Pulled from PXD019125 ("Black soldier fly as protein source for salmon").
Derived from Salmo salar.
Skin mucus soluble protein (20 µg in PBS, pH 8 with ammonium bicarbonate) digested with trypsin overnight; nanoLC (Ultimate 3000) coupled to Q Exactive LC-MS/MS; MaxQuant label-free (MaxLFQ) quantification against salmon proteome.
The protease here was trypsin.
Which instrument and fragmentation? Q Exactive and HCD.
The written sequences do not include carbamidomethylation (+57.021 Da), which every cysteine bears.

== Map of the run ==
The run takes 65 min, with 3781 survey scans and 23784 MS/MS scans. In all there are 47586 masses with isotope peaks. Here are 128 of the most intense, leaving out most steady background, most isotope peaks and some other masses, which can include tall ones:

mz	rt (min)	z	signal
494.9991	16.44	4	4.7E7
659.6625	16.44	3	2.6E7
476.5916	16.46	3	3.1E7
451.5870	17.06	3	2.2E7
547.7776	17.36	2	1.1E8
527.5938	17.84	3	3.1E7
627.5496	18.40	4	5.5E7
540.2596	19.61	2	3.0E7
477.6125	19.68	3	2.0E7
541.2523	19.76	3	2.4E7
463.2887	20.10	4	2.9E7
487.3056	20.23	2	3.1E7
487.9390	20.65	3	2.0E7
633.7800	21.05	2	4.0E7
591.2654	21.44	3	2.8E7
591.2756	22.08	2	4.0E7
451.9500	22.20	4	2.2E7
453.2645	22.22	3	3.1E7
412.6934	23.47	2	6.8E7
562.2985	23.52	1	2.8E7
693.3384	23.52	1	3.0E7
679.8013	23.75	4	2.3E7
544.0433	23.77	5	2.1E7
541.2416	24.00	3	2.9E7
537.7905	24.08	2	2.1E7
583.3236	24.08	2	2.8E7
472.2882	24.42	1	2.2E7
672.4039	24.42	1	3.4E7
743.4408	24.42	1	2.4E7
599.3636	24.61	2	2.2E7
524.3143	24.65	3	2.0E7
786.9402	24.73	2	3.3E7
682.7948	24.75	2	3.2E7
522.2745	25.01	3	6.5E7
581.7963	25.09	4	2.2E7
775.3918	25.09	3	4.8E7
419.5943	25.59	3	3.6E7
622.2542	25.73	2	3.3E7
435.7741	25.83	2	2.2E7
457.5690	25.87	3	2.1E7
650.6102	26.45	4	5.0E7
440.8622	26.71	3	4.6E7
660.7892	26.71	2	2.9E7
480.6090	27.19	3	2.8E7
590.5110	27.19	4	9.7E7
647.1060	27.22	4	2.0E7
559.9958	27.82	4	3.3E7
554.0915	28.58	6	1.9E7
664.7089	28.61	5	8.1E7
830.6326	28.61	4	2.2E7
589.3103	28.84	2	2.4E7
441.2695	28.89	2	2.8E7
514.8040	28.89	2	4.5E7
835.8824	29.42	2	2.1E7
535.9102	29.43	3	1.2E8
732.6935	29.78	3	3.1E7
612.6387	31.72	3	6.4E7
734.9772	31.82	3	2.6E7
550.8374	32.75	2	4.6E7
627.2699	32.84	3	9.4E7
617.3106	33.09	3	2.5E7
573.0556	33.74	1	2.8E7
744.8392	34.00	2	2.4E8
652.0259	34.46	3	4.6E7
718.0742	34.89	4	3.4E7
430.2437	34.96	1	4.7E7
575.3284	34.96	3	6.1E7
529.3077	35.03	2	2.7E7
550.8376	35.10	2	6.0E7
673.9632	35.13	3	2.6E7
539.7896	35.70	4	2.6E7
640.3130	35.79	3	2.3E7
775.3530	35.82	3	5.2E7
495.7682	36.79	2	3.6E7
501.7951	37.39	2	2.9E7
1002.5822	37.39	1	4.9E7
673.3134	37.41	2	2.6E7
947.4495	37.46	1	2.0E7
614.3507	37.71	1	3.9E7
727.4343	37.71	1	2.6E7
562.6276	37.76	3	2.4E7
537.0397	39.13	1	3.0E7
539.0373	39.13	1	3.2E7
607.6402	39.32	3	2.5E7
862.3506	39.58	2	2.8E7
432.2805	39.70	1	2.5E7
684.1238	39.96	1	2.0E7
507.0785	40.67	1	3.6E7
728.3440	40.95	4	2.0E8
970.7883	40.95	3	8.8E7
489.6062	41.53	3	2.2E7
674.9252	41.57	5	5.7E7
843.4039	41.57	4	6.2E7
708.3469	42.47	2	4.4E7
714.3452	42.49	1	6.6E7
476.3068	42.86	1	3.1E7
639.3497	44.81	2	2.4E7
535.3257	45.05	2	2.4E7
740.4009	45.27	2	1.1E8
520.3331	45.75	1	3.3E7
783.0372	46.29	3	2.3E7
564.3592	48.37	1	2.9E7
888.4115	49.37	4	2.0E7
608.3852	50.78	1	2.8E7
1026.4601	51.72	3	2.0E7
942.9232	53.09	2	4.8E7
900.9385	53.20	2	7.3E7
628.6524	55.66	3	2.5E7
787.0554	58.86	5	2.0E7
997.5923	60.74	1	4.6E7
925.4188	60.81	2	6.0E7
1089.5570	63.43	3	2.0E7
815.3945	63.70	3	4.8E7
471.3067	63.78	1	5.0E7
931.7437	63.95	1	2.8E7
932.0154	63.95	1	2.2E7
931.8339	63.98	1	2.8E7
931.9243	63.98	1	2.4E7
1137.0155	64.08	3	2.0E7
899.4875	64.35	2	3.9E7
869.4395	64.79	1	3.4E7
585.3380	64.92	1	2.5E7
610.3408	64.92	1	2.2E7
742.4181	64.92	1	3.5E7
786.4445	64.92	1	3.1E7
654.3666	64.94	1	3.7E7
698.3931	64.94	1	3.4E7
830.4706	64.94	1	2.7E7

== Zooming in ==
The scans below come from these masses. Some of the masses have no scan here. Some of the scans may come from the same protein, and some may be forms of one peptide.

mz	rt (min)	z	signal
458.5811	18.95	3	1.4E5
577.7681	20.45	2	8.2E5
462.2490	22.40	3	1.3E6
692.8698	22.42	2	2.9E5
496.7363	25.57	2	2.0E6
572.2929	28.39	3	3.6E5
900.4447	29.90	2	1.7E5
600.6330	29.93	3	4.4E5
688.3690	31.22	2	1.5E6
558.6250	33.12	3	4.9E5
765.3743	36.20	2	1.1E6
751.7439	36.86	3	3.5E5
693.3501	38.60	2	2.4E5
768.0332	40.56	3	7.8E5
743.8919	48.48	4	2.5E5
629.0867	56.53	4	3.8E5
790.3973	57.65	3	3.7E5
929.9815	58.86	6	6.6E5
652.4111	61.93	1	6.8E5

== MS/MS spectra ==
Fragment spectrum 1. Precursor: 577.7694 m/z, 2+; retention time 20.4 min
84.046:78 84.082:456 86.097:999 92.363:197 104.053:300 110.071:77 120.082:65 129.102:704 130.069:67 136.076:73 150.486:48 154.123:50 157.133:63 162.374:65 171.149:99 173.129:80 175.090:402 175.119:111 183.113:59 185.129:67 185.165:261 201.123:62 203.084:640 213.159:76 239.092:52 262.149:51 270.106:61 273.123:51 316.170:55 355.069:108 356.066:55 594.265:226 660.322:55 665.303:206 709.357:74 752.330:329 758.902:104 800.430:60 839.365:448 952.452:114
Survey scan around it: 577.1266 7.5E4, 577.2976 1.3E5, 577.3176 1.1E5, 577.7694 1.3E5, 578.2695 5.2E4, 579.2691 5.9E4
Peaks accounted for: {"Imm-L/I": 86.097, "b2": 203.084, "y9": 839.365, "a2": 175.090, "y8": 752.330, "Imm-M": 104.053, "y6": 594.265, "y7": 665.303, "y10": 952.452, "y1": 175.119, "internal LS-CO": 173.129, "internal AL": 185.129, "internal AL-CO": 157.133, "internal LS": 201.123, "internal LS-H2O": 183.113, "b3": 316.170}
Interpretation: MALSSAGGSSMR
Estimated probability: 0.99
Other candidates: none
Protein: Keratin, type I cytoskeletal 9 isoform X1 (LOC106592691, A0ABM3E4I6) (or a close relative)

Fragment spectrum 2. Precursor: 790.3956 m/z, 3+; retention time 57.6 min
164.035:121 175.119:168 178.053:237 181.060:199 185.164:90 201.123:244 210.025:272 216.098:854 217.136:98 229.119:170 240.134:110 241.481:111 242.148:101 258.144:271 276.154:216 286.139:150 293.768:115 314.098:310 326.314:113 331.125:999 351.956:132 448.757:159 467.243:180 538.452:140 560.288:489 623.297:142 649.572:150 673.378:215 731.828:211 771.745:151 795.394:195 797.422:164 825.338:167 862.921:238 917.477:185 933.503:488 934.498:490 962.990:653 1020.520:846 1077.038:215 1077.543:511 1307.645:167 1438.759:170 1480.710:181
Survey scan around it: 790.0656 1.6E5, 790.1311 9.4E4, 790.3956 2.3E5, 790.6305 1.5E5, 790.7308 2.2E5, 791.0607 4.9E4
Peaks accounted for: {"b3": 331.125, "b2": 216.098, "y17++": 962.990, "y19++ M+1": 1077.543, "b3-NH3": 314.098, "y2-H2O": 258.144, "y15++": 862.921, "y2": 276.154, "y19++": 1077.038, "y13": 1480.710, "y14++": 797.422, "internal AAV": 242.148}
Interpretation: SQDLSLMLAEVRSEYEAAVEK as its M+1 isotope
Estimated probability: 0.90
Other candidates: none
Protein: Keratin, type I cytoskeletal 9 isoform X1 (LOC106592691, A0ABM3E4I6) (or a close relative)

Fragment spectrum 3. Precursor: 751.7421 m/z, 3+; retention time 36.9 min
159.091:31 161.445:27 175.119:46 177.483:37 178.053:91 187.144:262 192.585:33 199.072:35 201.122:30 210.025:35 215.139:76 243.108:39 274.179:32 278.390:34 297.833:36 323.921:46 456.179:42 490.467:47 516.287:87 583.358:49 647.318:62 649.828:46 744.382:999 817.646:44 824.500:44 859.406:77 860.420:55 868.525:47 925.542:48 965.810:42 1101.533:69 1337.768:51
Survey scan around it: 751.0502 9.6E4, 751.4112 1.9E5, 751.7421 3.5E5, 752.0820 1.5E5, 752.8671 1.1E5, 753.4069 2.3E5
Peaks accounted for: {"y7": 744.382, "a2": 187.144, "y5": 516.287, "y8": 859.406, "b2": 215.139, "y6": 647.318, "b8": 868.525, "y1": 175.119, "internal QN": 243.108}
Interpretation: TILQNKVAIGINQDPMGVQGR as its M+1 isotope
Estimated probability: 0.75
Other candidates: TILQNKVAIGIN(deam)QDPMGVQGR (0.10)
A deamidated peptide is hard to tell from a heavier isotope of the unmodified one.
Protein: Alpha-galactosidase (NAGAB, C0HAA7)

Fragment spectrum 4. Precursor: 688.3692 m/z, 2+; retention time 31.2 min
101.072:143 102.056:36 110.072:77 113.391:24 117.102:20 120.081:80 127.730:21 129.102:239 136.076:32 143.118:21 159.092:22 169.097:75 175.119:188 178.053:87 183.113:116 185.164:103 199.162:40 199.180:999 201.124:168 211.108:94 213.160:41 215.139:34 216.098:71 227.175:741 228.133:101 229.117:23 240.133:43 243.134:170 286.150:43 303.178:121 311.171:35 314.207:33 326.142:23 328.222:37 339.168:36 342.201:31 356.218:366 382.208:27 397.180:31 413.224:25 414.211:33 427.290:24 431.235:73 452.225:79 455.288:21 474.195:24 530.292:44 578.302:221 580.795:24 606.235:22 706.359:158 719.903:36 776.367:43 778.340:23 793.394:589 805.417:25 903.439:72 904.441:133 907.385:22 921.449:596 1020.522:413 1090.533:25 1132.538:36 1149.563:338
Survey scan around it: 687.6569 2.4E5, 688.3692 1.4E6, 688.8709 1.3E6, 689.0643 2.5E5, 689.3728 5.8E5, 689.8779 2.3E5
Peaks accounted for: {"a2": 199.180, "b2": 227.175, "y7": 921.449, "y6": 793.394, "y8": 1020.522, "b3": 356.218, "y9": 1149.563, "y4": 578.302, "y1": 175.119, "internal LE": 243.134, "internal EV-CO": 201.124, "y5": 706.359, "Imm-Q": 101.072, "y2": 303.178, "internal VQ": 228.133, "internal EV-H2O": 211.108, "Imm-F": 120.081, "y7-H2O++": 452.225, "y3": 431.235, "y7-H2O": 903.439, "internal QS": 216.098, "y6-NH3": 776.367, "y2-NH3": 286.150, "a3": 328.222, "y9-NH3": 1132.538, "Imm-E": 102.056, "internal LE-CO": 215.139, "y3-NH3": 414.211, "internal LEV": 342.201, "y3-H2O": 413.224, "a4": 427.290, "internal EV": 229.117, "b4": 455.288}
Interpretation: LLEVQSQFQQR
Estimated probability: 0.99
Other candidates: none
Protein: a variant or close relative of Keratin, type I cytoskeletal 9 isoform X1 (LOC106592691, A0ABM3E4I6)

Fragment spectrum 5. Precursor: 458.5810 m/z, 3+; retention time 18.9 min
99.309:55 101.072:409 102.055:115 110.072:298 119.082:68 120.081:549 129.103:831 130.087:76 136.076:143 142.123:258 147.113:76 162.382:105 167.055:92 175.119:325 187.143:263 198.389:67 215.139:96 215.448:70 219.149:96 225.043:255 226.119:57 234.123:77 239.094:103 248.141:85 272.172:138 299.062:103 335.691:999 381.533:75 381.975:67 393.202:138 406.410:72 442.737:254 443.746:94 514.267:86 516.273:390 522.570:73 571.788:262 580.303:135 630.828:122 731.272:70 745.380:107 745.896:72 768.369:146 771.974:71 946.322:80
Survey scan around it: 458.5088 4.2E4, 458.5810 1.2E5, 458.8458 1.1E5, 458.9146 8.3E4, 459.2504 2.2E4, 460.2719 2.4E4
Peaks accounted for: {"y6++": 335.691, "Imm-F": 120.081, "Imm-Q": 101.072, "y9++": 516.273, "y1": 175.119, "a2": 187.143, "y10-NH3++": 571.788, "y8++": 442.737, "y7-NH3": 768.369, "y7++": 393.202, "y2": 272.172, "y10++": 580.303, "y11++": 630.828, "b2": 215.139}
Interpretation: LTQFVDGQGRPR
Estimated probability: 0.99
Other candidates: none
Protein: a variant or close relative of calcium/calmodulin-dependent protein kinase (LOC106576966, A0ABM3DD79)

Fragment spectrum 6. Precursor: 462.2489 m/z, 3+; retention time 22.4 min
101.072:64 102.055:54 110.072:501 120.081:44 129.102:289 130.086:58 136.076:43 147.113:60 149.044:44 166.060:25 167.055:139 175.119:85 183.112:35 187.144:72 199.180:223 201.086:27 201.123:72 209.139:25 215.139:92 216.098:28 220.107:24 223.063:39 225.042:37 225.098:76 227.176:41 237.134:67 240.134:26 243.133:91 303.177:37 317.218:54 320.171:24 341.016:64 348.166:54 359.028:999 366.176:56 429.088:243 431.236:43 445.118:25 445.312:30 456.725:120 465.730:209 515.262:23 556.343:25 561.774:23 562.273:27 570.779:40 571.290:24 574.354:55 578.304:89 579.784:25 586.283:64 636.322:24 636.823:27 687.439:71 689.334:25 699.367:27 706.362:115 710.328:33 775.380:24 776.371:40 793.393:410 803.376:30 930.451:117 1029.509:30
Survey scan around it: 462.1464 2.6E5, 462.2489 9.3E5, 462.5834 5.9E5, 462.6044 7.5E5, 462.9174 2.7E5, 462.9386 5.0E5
Peaks accounted for: {"Imm-H": 110.072, "y6": 793.393, "a2": 199.180, "y7++": 465.730, "y7-H2O++": 456.725, "y7": 930.451, "y5": 706.362, "y4": 578.304, "y1": 175.119, "Imm-Q": 101.072, "internal EVH": 366.176, "internal EVH-H2O": 348.166, "Imm-E": 102.055, "Imm-F": 120.081, "y3": 431.236, "b2": 227.176, "y6-NH3": 776.371, "y9-H2O++": 570.779, "y2": 303.177, "y10++ M+1": 636.823, "y9++": 579.784, "y5-NH3": 689.334, "y10++": 636.322, "y6-H2O": 775.380, "y8++": 515.262}
Interpretation: LLEVHSQFQQR
Estimated probability: 0.99
Other candidates: none
Protein: Keratin, type I cytoskeletal 9 isoform X1 (LOC106592691, A0ABM3E4I6) (or a close relative)
Further peaks fit a co-eluting peptide: GAKAEEILEKGLK (3+), giving y1 147.113, y3 317.218, y4 445.312, y5 574.354, b6 586.283, y6 687.439, b7 699.367

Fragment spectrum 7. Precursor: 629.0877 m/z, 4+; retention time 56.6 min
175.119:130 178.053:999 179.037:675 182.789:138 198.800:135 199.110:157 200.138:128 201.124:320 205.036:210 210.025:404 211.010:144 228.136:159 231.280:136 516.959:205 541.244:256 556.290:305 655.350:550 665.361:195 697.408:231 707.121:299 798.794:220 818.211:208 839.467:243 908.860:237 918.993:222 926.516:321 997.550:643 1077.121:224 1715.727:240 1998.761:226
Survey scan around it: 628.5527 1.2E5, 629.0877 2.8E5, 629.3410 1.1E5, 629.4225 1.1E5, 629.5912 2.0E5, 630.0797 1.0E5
Peaks accounted for: {"y9": 997.550, "y5": 655.350, "y8": 926.516, "y4": 556.290, "y7": 839.467, "y1": 175.119}
Interpretation: SGIEVFWRPLSDKASALVFFSR as its M+1 isotope
Estimated probability: 0.90
Other candidates: none
Protein: Alpha-galactosidase (NAGAB, C0HAA7)

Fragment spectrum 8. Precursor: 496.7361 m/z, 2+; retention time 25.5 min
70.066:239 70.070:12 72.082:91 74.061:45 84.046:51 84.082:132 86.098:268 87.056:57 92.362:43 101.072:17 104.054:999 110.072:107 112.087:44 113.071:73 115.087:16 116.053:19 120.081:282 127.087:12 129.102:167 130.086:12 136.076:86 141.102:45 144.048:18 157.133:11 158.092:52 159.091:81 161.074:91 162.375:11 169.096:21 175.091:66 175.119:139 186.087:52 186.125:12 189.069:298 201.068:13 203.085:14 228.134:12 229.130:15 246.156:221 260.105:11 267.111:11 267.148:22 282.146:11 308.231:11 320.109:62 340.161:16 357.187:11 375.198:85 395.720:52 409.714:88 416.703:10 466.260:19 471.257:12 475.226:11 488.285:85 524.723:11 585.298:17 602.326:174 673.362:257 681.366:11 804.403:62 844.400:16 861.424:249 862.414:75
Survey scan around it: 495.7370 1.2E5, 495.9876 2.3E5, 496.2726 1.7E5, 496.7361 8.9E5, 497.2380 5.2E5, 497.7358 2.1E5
Peaks accounted for: {"Imm-M": 104.054, "b2": 189.069, "Imm-L/I": 86.098, "y6": 673.362, "y8": 861.424, "y2": 246.156, "y5": 602.326, "y1": 175.119, "a2": 161.074, "y3": 375.198, "y4": 488.285, "internal MA-CO": 175.091, "b3": 320.109, "y7": 804.403, "Imm-N": 87.056, "y1-NH3": 158.092, "internal AN": 186.087, "Imm-E-H2O": 84.046, "Imm-R-NH3": 112.087, "y5-NH3": 585.298, "y8-NH3": 844.400, "y2-NH3": 229.130, "internal MA": 203.085, "internal NL": 228.134, "y4-NH3": 471.257, "y3-H2O": 357.187, "internal GMA": 260.105}
Interpretation: MGMANLEAR
Estimated probability: 0.99
Other candidates: none
Protein: Keratin, type I cytoskeletal 9 isoform X1 (LOC106592691, A0ABM3E4I6) (or a close relative)

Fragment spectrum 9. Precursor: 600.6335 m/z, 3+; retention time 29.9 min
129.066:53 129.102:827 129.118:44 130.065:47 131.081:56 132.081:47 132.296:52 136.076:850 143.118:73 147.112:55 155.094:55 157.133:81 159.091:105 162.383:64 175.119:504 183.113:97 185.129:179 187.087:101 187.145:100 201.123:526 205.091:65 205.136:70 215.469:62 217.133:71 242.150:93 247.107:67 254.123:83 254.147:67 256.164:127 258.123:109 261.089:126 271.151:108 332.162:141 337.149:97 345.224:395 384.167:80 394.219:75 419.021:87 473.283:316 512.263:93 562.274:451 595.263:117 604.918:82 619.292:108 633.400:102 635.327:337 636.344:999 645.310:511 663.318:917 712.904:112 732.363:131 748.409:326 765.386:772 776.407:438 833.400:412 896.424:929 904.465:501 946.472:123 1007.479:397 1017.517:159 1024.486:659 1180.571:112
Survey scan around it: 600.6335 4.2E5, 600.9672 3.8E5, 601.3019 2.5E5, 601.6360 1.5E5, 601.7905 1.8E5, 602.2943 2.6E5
Peaks accounted for: {"y5": 636.344, "y7": 896.424, "b5": 663.318, "Imm-Y": 136.076, "y6": 765.386, "y8": 1024.486, "b5-H2O": 645.310, "y1": 175.119, "b7": 904.465, "b4": 562.274, "b6": 776.407, "y3": 345.224, "a5": 635.327, "a6": 748.409, "y4": 473.283, "b5++": 332.162, "internal ME": 261.089, "b2": 271.151, "internal LQ": 242.150, "b2-NH3": 254.123}
Interpretation: NRYQTLQMEYQGLR
Estimated probability: 0.99
Other candidates: none
Protein: Keratin, type I cytoskeletal 9 isoform X1 (LOC106592691, A0ABM3E4I6) (or a close relative)

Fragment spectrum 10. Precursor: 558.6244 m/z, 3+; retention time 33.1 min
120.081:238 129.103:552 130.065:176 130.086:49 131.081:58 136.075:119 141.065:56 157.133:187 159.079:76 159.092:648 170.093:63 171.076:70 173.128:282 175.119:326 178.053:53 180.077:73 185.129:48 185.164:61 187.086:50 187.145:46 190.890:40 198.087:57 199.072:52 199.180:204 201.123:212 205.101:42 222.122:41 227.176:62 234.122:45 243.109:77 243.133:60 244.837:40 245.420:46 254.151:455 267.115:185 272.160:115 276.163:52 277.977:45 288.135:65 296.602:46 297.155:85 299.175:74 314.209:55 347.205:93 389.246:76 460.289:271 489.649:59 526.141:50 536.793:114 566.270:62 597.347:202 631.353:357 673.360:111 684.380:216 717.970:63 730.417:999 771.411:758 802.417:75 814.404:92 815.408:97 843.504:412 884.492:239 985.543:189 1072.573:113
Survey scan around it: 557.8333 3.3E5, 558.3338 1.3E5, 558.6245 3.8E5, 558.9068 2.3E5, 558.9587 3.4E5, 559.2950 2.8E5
Peaks accounted for: {"y7": 771.411, "Imm-W": 159.092, "y1": 175.119, "y4": 460.289, "y8": 884.492, "y6": 684.380, "y5": 597.347, "y9": 985.543, "y10++": 536.793, "y10": 1072.573, "y3": 347.205, "b3-H2O": 297.155, "y5++": 299.175, "b2-H2O": 198.087, "y2": 276.163, "b2-NH3": 199.072}
Interpretation: QSVWTSTISSHLATR
Estimated probability: 0.99
Other candidates: none
Protein: Dihydropteridine reductase (DHPR, B5XEA8)

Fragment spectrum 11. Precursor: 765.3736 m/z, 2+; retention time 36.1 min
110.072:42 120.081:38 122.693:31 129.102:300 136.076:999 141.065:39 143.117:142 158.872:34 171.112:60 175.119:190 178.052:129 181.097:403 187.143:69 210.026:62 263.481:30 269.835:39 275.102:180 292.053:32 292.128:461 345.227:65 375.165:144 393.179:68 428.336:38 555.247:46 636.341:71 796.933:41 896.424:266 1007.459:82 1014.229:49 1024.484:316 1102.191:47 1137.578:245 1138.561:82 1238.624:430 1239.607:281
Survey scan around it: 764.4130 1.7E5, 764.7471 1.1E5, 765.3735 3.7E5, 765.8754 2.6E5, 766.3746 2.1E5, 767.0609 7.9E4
Compared with scan 9, this peptide measures about 270.15 Da lighter. The peaks in common include that scan's y1, y3, y5, y7 and y8. Shifted by that mass: that scan's b4 to 292.128 (b2 here), b5 to 393.179 (b3 here).
Peaks accounted for: {"Imm-Y": 136.076, "b2": 292.128, "y10": 1238.624, "y8": 1024.484, "y7": 896.424, "y9": 1137.578, "y1": 175.119, "b2-NH3": 275.102, "b3-H2O": 375.165, "internal GL-CO": 143.117, "y8-NH3": 1007.459, "y5": 636.341, "b3": 393.179, "y3": 345.227, "internal GL": 171.112}
Interpretation: YQTLQMEYQGLR
Estimated probability: 0.99
Other candidates: none
Protein: Keratin, type I cytoskeletal 9 isoform X1 (LOC106592691, A0ABM3E4I6) (or a close relative)

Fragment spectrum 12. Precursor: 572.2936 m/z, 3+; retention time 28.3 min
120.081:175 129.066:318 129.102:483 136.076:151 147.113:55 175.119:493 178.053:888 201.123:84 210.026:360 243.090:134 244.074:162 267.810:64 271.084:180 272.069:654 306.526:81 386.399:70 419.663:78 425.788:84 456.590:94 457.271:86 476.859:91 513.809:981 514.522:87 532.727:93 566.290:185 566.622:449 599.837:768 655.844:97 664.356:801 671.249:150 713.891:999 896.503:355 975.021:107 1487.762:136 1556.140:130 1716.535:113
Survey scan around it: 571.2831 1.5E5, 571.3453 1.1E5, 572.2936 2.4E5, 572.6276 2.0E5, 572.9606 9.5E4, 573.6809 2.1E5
Peaks accounted for: {"y13++": 713.891, "y9++": 513.809, "y12++": 664.356, "y11++": 599.837, "b2-NH3": 272.069, "y1": 175.119, "prec-NH3+++": 566.622, "y8-NH3": 896.503, "prec-H2O+++": 566.290, "b2-H2O": 271.084, "b6-H2O": 671.249, "y12-NH3++": 655.844, "y8++": 457.271}
Interpretation: QCVEGDIGGLRNLQR
Estimated probability: 0.90
Other candidates: none
Protein: Keratin, type I cytoskeletal 9 isoform X1 (LOC106592691, A0ABM3E4I6) (or a close relative)

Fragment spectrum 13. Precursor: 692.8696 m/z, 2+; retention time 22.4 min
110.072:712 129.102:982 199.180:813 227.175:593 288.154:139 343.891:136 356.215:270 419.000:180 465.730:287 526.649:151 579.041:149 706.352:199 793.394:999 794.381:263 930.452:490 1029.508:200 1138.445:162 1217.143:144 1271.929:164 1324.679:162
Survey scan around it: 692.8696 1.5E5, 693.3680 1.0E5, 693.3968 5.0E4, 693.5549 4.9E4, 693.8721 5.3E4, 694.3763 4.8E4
The same neutral mass as scan 6, at another charge and at about the same time. The peaks in common include scan 6's b2, y5, y6, y7 and y7++.
Peaks accounted for: {"y6": 793.394, "a2": 199.180, "Imm-H": 110.072, "b2": 227.175, "y7": 930.452, "y7++": 465.730, "b3": 356.215, "y8": 1029.508, "y5": 706.352}
Interpretation: LLEVHSQFQQR
Estimated probability: 0.99
Other candidates: none
Protein: Keratin, type I cytoskeletal 9 isoform X1 (LOC106592691, A0ABM3E4I6) (or a close relative)

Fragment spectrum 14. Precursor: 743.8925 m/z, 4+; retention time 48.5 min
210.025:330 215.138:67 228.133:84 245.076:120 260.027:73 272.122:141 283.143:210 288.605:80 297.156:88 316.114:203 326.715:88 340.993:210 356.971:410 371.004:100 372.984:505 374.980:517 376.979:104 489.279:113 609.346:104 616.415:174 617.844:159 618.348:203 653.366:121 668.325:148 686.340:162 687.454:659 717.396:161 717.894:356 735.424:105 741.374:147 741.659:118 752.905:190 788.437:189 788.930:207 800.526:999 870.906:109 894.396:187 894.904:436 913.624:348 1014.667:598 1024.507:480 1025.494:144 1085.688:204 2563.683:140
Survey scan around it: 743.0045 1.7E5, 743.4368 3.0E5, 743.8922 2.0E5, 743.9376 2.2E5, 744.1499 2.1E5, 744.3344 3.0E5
Peaks accounted for: {"y10": 1024.507, "b14++ M+1": 717.894, "b12++ M+1": 618.348, "b15++": 752.905, "b16++": 788.437, "b14++": 717.396, "b12++": 617.844, "b13++": 653.366, "b9++": 489.279, "b12-NH3++": 609.346, "b5++": 297.156}
Interpretation: HLREGGLLTLSGAQAALTGTPGMLGYGMAK as its M+1 isotope
Estimated probability: 0.90
Other candidates: none
Protein: Dihydropteridine reductase (DHPR, B5XEA8)

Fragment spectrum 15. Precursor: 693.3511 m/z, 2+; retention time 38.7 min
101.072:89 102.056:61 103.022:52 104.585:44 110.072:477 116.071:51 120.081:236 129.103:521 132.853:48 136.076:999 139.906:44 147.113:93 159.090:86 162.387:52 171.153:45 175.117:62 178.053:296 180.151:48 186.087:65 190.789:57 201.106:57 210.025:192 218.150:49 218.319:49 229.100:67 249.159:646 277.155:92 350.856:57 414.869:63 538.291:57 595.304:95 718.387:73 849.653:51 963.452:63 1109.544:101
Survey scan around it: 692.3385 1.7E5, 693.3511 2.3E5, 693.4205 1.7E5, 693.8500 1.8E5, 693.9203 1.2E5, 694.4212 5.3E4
Peaks accounted for: {"Imm-Y": 136.076, "a2": 249.159, "y1-H2O": 129.103, "y10": 1109.544, "y5": 595.304, "y1": 147.113, "b2": 277.155, "Imm-Q": 101.072, "b9": 963.452, "y4": 538.291}
Interpretation: YITGDQLGDLYK
Estimated probability: 0.90
Other candidates: none
Protein: Beta-enolase (ENO3, B5DGQ7)

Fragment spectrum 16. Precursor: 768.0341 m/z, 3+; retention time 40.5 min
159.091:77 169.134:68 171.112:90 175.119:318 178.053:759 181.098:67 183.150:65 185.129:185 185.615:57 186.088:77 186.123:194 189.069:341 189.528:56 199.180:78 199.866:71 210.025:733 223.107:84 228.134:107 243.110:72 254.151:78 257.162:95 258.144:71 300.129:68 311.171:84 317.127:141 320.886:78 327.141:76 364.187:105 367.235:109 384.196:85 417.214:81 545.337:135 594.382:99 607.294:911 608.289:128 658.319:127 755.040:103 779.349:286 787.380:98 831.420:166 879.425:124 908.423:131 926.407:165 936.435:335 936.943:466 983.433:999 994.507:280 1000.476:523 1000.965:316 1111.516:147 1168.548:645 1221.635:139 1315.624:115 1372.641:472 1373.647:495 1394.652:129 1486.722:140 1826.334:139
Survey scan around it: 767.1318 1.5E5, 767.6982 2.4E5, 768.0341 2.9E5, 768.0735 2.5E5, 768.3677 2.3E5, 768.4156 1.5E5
Peaks accounted for: {"y11": 983.433, "y7": 607.294, "y13": 1168.548, "y24++": 1000.476, "y15 M+1": 1373.647, "y15": 1372.641, "y22++ M+1": 936.943, "b2": 189.069, "y22++": 936.435, "y1": 175.119, "y9": 779.349, "internal GK": 186.123, "y10": 926.407, "y12": 1111.516, "y14++": 658.319, "y20++": 879.425, "y14": 1315.624, "internal GIG": 228.134, "internal GI": 171.112, "internal GAG": 186.088, "internal GAGG": 243.110, "internal SLG": 258.144}
Interpretation: MGIGAGGGGASLGFGKGFGDGGGGGFR as its M+1 isotope
Estimated probability: 0.99
Other candidates: none
Protein: Keratin, type I cytoskeletal 9 isoform X1 (LOC106592691, A0ABM3E4I6) (or a close relative)

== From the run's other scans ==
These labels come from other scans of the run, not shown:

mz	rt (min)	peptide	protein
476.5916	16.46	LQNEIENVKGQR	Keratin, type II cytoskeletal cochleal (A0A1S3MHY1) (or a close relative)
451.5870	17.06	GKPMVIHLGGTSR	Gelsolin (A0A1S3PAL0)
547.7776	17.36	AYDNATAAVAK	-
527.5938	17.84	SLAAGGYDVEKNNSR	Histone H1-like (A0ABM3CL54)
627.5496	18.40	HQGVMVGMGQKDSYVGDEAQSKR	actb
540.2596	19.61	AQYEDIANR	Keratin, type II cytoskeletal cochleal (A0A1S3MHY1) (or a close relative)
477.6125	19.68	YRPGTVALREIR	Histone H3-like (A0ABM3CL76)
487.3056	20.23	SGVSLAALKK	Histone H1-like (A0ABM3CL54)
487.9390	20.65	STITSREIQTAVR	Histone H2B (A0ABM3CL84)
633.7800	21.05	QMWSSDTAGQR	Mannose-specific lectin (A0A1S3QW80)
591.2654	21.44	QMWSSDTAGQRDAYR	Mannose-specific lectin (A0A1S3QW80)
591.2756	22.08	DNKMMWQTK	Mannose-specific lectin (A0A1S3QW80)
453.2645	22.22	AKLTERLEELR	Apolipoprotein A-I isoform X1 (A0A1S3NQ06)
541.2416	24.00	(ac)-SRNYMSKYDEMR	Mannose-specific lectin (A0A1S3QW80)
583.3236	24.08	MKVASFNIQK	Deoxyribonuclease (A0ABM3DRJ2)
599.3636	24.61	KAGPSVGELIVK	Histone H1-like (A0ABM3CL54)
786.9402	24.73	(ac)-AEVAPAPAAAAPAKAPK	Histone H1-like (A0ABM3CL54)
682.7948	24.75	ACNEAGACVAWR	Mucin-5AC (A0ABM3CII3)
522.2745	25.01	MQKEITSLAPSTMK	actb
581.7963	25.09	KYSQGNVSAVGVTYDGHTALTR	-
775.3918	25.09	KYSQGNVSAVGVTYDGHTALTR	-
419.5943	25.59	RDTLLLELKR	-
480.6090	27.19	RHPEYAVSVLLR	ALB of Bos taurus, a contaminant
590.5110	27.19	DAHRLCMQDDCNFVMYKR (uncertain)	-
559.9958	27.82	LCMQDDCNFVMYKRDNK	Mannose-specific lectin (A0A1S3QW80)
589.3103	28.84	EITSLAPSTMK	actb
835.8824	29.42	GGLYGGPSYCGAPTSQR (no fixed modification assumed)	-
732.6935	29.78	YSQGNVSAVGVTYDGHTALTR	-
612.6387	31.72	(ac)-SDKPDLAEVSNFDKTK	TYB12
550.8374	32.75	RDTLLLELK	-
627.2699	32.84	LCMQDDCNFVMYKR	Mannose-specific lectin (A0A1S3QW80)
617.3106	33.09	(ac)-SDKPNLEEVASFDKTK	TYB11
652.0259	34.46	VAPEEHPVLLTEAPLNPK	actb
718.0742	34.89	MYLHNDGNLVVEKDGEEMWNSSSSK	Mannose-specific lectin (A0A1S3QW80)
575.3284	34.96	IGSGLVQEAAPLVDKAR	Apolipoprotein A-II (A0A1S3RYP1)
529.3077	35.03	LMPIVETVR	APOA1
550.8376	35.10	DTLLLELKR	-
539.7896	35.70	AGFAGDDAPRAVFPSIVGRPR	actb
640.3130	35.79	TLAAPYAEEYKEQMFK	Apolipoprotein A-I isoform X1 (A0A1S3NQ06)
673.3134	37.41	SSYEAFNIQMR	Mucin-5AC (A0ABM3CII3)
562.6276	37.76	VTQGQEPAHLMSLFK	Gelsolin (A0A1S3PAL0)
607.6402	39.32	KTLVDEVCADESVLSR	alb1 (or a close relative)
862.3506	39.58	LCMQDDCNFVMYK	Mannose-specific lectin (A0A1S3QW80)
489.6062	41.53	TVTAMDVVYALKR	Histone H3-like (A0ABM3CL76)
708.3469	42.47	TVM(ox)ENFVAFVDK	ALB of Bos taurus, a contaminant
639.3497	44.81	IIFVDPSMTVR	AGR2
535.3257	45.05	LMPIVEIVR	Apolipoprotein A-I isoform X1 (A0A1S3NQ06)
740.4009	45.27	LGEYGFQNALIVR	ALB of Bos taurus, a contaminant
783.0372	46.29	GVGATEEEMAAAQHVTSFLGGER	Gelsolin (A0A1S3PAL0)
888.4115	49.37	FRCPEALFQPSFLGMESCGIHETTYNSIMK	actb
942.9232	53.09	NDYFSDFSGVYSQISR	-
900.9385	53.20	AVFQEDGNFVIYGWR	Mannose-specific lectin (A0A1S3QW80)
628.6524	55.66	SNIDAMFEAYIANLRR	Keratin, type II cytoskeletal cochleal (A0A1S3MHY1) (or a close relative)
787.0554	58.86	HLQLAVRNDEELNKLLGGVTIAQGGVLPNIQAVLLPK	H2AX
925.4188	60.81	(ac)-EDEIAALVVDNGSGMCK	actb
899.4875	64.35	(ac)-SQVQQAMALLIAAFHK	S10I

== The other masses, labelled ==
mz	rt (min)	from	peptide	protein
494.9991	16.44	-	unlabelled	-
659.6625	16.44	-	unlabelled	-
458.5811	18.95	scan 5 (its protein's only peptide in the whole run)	LTQFVDGQGRPR	a variant or close relative of calcium/calmodulin-dependent protein kinase (A0ABM3DD79) (rests on one peptide)
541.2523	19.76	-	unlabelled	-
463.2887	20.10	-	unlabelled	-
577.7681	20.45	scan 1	MALSSAGGSSMR	Keratin, type I cytoskeletal 9 isoform X1 (A0ABM3E4I6) (or a close relative)
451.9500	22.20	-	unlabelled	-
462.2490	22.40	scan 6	LLEVHSQFQQR	Keratin, type I cytoskeletal 9 isoform X1 (A0ABM3E4I6) (or a close relative)
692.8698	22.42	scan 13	LLEVHSQFQQR	Keratin, type I cytoskeletal 9 isoform X1 (A0ABM3E4I6) (or a close relative)
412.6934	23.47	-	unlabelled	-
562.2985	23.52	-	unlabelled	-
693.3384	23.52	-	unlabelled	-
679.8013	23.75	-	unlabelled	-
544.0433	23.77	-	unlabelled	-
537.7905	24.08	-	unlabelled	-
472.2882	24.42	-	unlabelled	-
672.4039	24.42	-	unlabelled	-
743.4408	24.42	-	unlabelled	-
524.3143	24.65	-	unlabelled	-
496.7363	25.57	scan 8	MGMANLEAR	Keratin, type I cytoskeletal 9 isoform X1 (A0ABM3E4I6) (or a close relative)
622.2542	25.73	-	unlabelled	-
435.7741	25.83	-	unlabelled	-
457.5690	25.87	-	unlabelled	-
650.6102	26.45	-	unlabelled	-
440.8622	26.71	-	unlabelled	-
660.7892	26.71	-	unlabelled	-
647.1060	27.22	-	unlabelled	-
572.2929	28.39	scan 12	QCVEGDIGGLRNLQR	Keratin, type I cytoskeletal 9 isoform X1 (A0ABM3E4I6) (or a close relative)
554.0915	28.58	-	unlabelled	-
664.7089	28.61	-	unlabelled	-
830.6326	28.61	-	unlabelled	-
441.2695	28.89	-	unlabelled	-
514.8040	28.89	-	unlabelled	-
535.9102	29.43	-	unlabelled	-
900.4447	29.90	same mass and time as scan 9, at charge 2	NRYQTLQMEYQGLR	Keratin, type I cytoskeletal 9 isoform X1 (A0ABM3E4I6) (or a close relative)
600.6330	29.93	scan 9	NRYQTLQMEYQGLR	Keratin, type I cytoskeletal 9 isoform X1 (A0ABM3E4I6) (or a close relative)
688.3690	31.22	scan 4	LLEVQSQFQQR	a variant or close relative of Keratin, type I cytoskeletal 9 isoform X1 (A0ABM3E4I6)
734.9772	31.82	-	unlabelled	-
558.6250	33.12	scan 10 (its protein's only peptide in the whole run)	QSVWTSTISSHLATR	DHPR (rests on one peptide)
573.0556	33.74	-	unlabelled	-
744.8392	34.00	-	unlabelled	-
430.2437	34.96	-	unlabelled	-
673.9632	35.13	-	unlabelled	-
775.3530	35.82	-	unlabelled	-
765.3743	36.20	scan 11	YQTLQMEYQGLR	Keratin, type I cytoskeletal 9 isoform X1 (A0ABM3E4I6) (or a close relative)
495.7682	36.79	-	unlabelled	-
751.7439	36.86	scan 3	TILQNKVAIGINQDPMGVQGR as its M+1 isotope (uncertain)	NAGAB
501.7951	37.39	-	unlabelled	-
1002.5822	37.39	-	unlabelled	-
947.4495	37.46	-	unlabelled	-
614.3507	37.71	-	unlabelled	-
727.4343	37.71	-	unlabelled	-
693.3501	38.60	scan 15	YITGDQLGDLYK	ENO3
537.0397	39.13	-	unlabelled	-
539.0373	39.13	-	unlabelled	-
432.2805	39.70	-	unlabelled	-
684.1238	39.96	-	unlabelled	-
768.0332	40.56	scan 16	MGIGAGGGGASLGFGKGFGDGGGGGFR as its M+1 isotope	Keratin, type I cytoskeletal 9 isoform X1 (A0ABM3E4I6) (or a close relative)
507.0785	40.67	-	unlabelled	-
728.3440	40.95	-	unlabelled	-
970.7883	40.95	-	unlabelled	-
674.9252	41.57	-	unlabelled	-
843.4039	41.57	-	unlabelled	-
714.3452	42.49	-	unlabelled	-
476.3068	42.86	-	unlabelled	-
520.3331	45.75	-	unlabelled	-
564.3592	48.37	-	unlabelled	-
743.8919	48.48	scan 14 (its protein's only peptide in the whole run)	HLREGGLLTLSGAQAALTGTPGMLGYGMAK as its M+1 isotope	DHPR (rests on one peptide)
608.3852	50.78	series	probably an ethoxylated polymer, in a series with steps of C2H4O	-
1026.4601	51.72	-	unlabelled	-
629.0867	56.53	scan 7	SGIEVFWRPLSDKASALVFFSR as its M+1 isotope	NAGAB
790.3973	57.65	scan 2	SQDLSLMLAEVRSEYEAAVEK as its M+1 isotope	Keratin, type I cytoskeletal 9 isoform X1 (A0ABM3E4I6) (or a close relative)
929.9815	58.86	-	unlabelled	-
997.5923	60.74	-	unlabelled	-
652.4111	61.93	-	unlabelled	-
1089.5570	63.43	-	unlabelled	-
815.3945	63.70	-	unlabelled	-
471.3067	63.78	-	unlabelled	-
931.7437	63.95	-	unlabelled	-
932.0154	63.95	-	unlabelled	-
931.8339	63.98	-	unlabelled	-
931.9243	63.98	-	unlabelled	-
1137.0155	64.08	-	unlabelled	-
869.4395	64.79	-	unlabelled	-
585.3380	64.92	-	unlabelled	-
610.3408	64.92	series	probably an ethoxylated polymer, in a series with steps of C2H4O	-
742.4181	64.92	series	probably an ethoxylated polymer, in a series with steps of C2H4O	-
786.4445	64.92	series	probably an ethoxylated polymer, in a series with steps of C2H4O	-
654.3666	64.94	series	probably an ethoxylated polymer, in a series with steps of C2H4O	-
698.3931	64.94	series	probably an ethoxylated polymer, in a series with steps of C2H4O	-
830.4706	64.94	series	probably an ethoxylated polymer, in a series with steps of C2H4O	-

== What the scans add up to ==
- Scans 1, 2, 4, 6, 8, 9, 11, 12, 13 and 16: 9 peptides of Keratin, type I cytoskeletal 9 isoform X1 (LOC106592691, A0ABM3E4I6) or of its close relatives.
- Scans 3 and 7: 2 peptides of Alpha-galactosidase (NAGAB, C0HAA7). These scans cover residues 297-317 and 324-345 of its 435 residues.
- Scans 10 and 14: 2 peptides of Dihydropteridine reductase (DHPR, B5XEA8). These scans cover residues 106-150 of its 238 residues.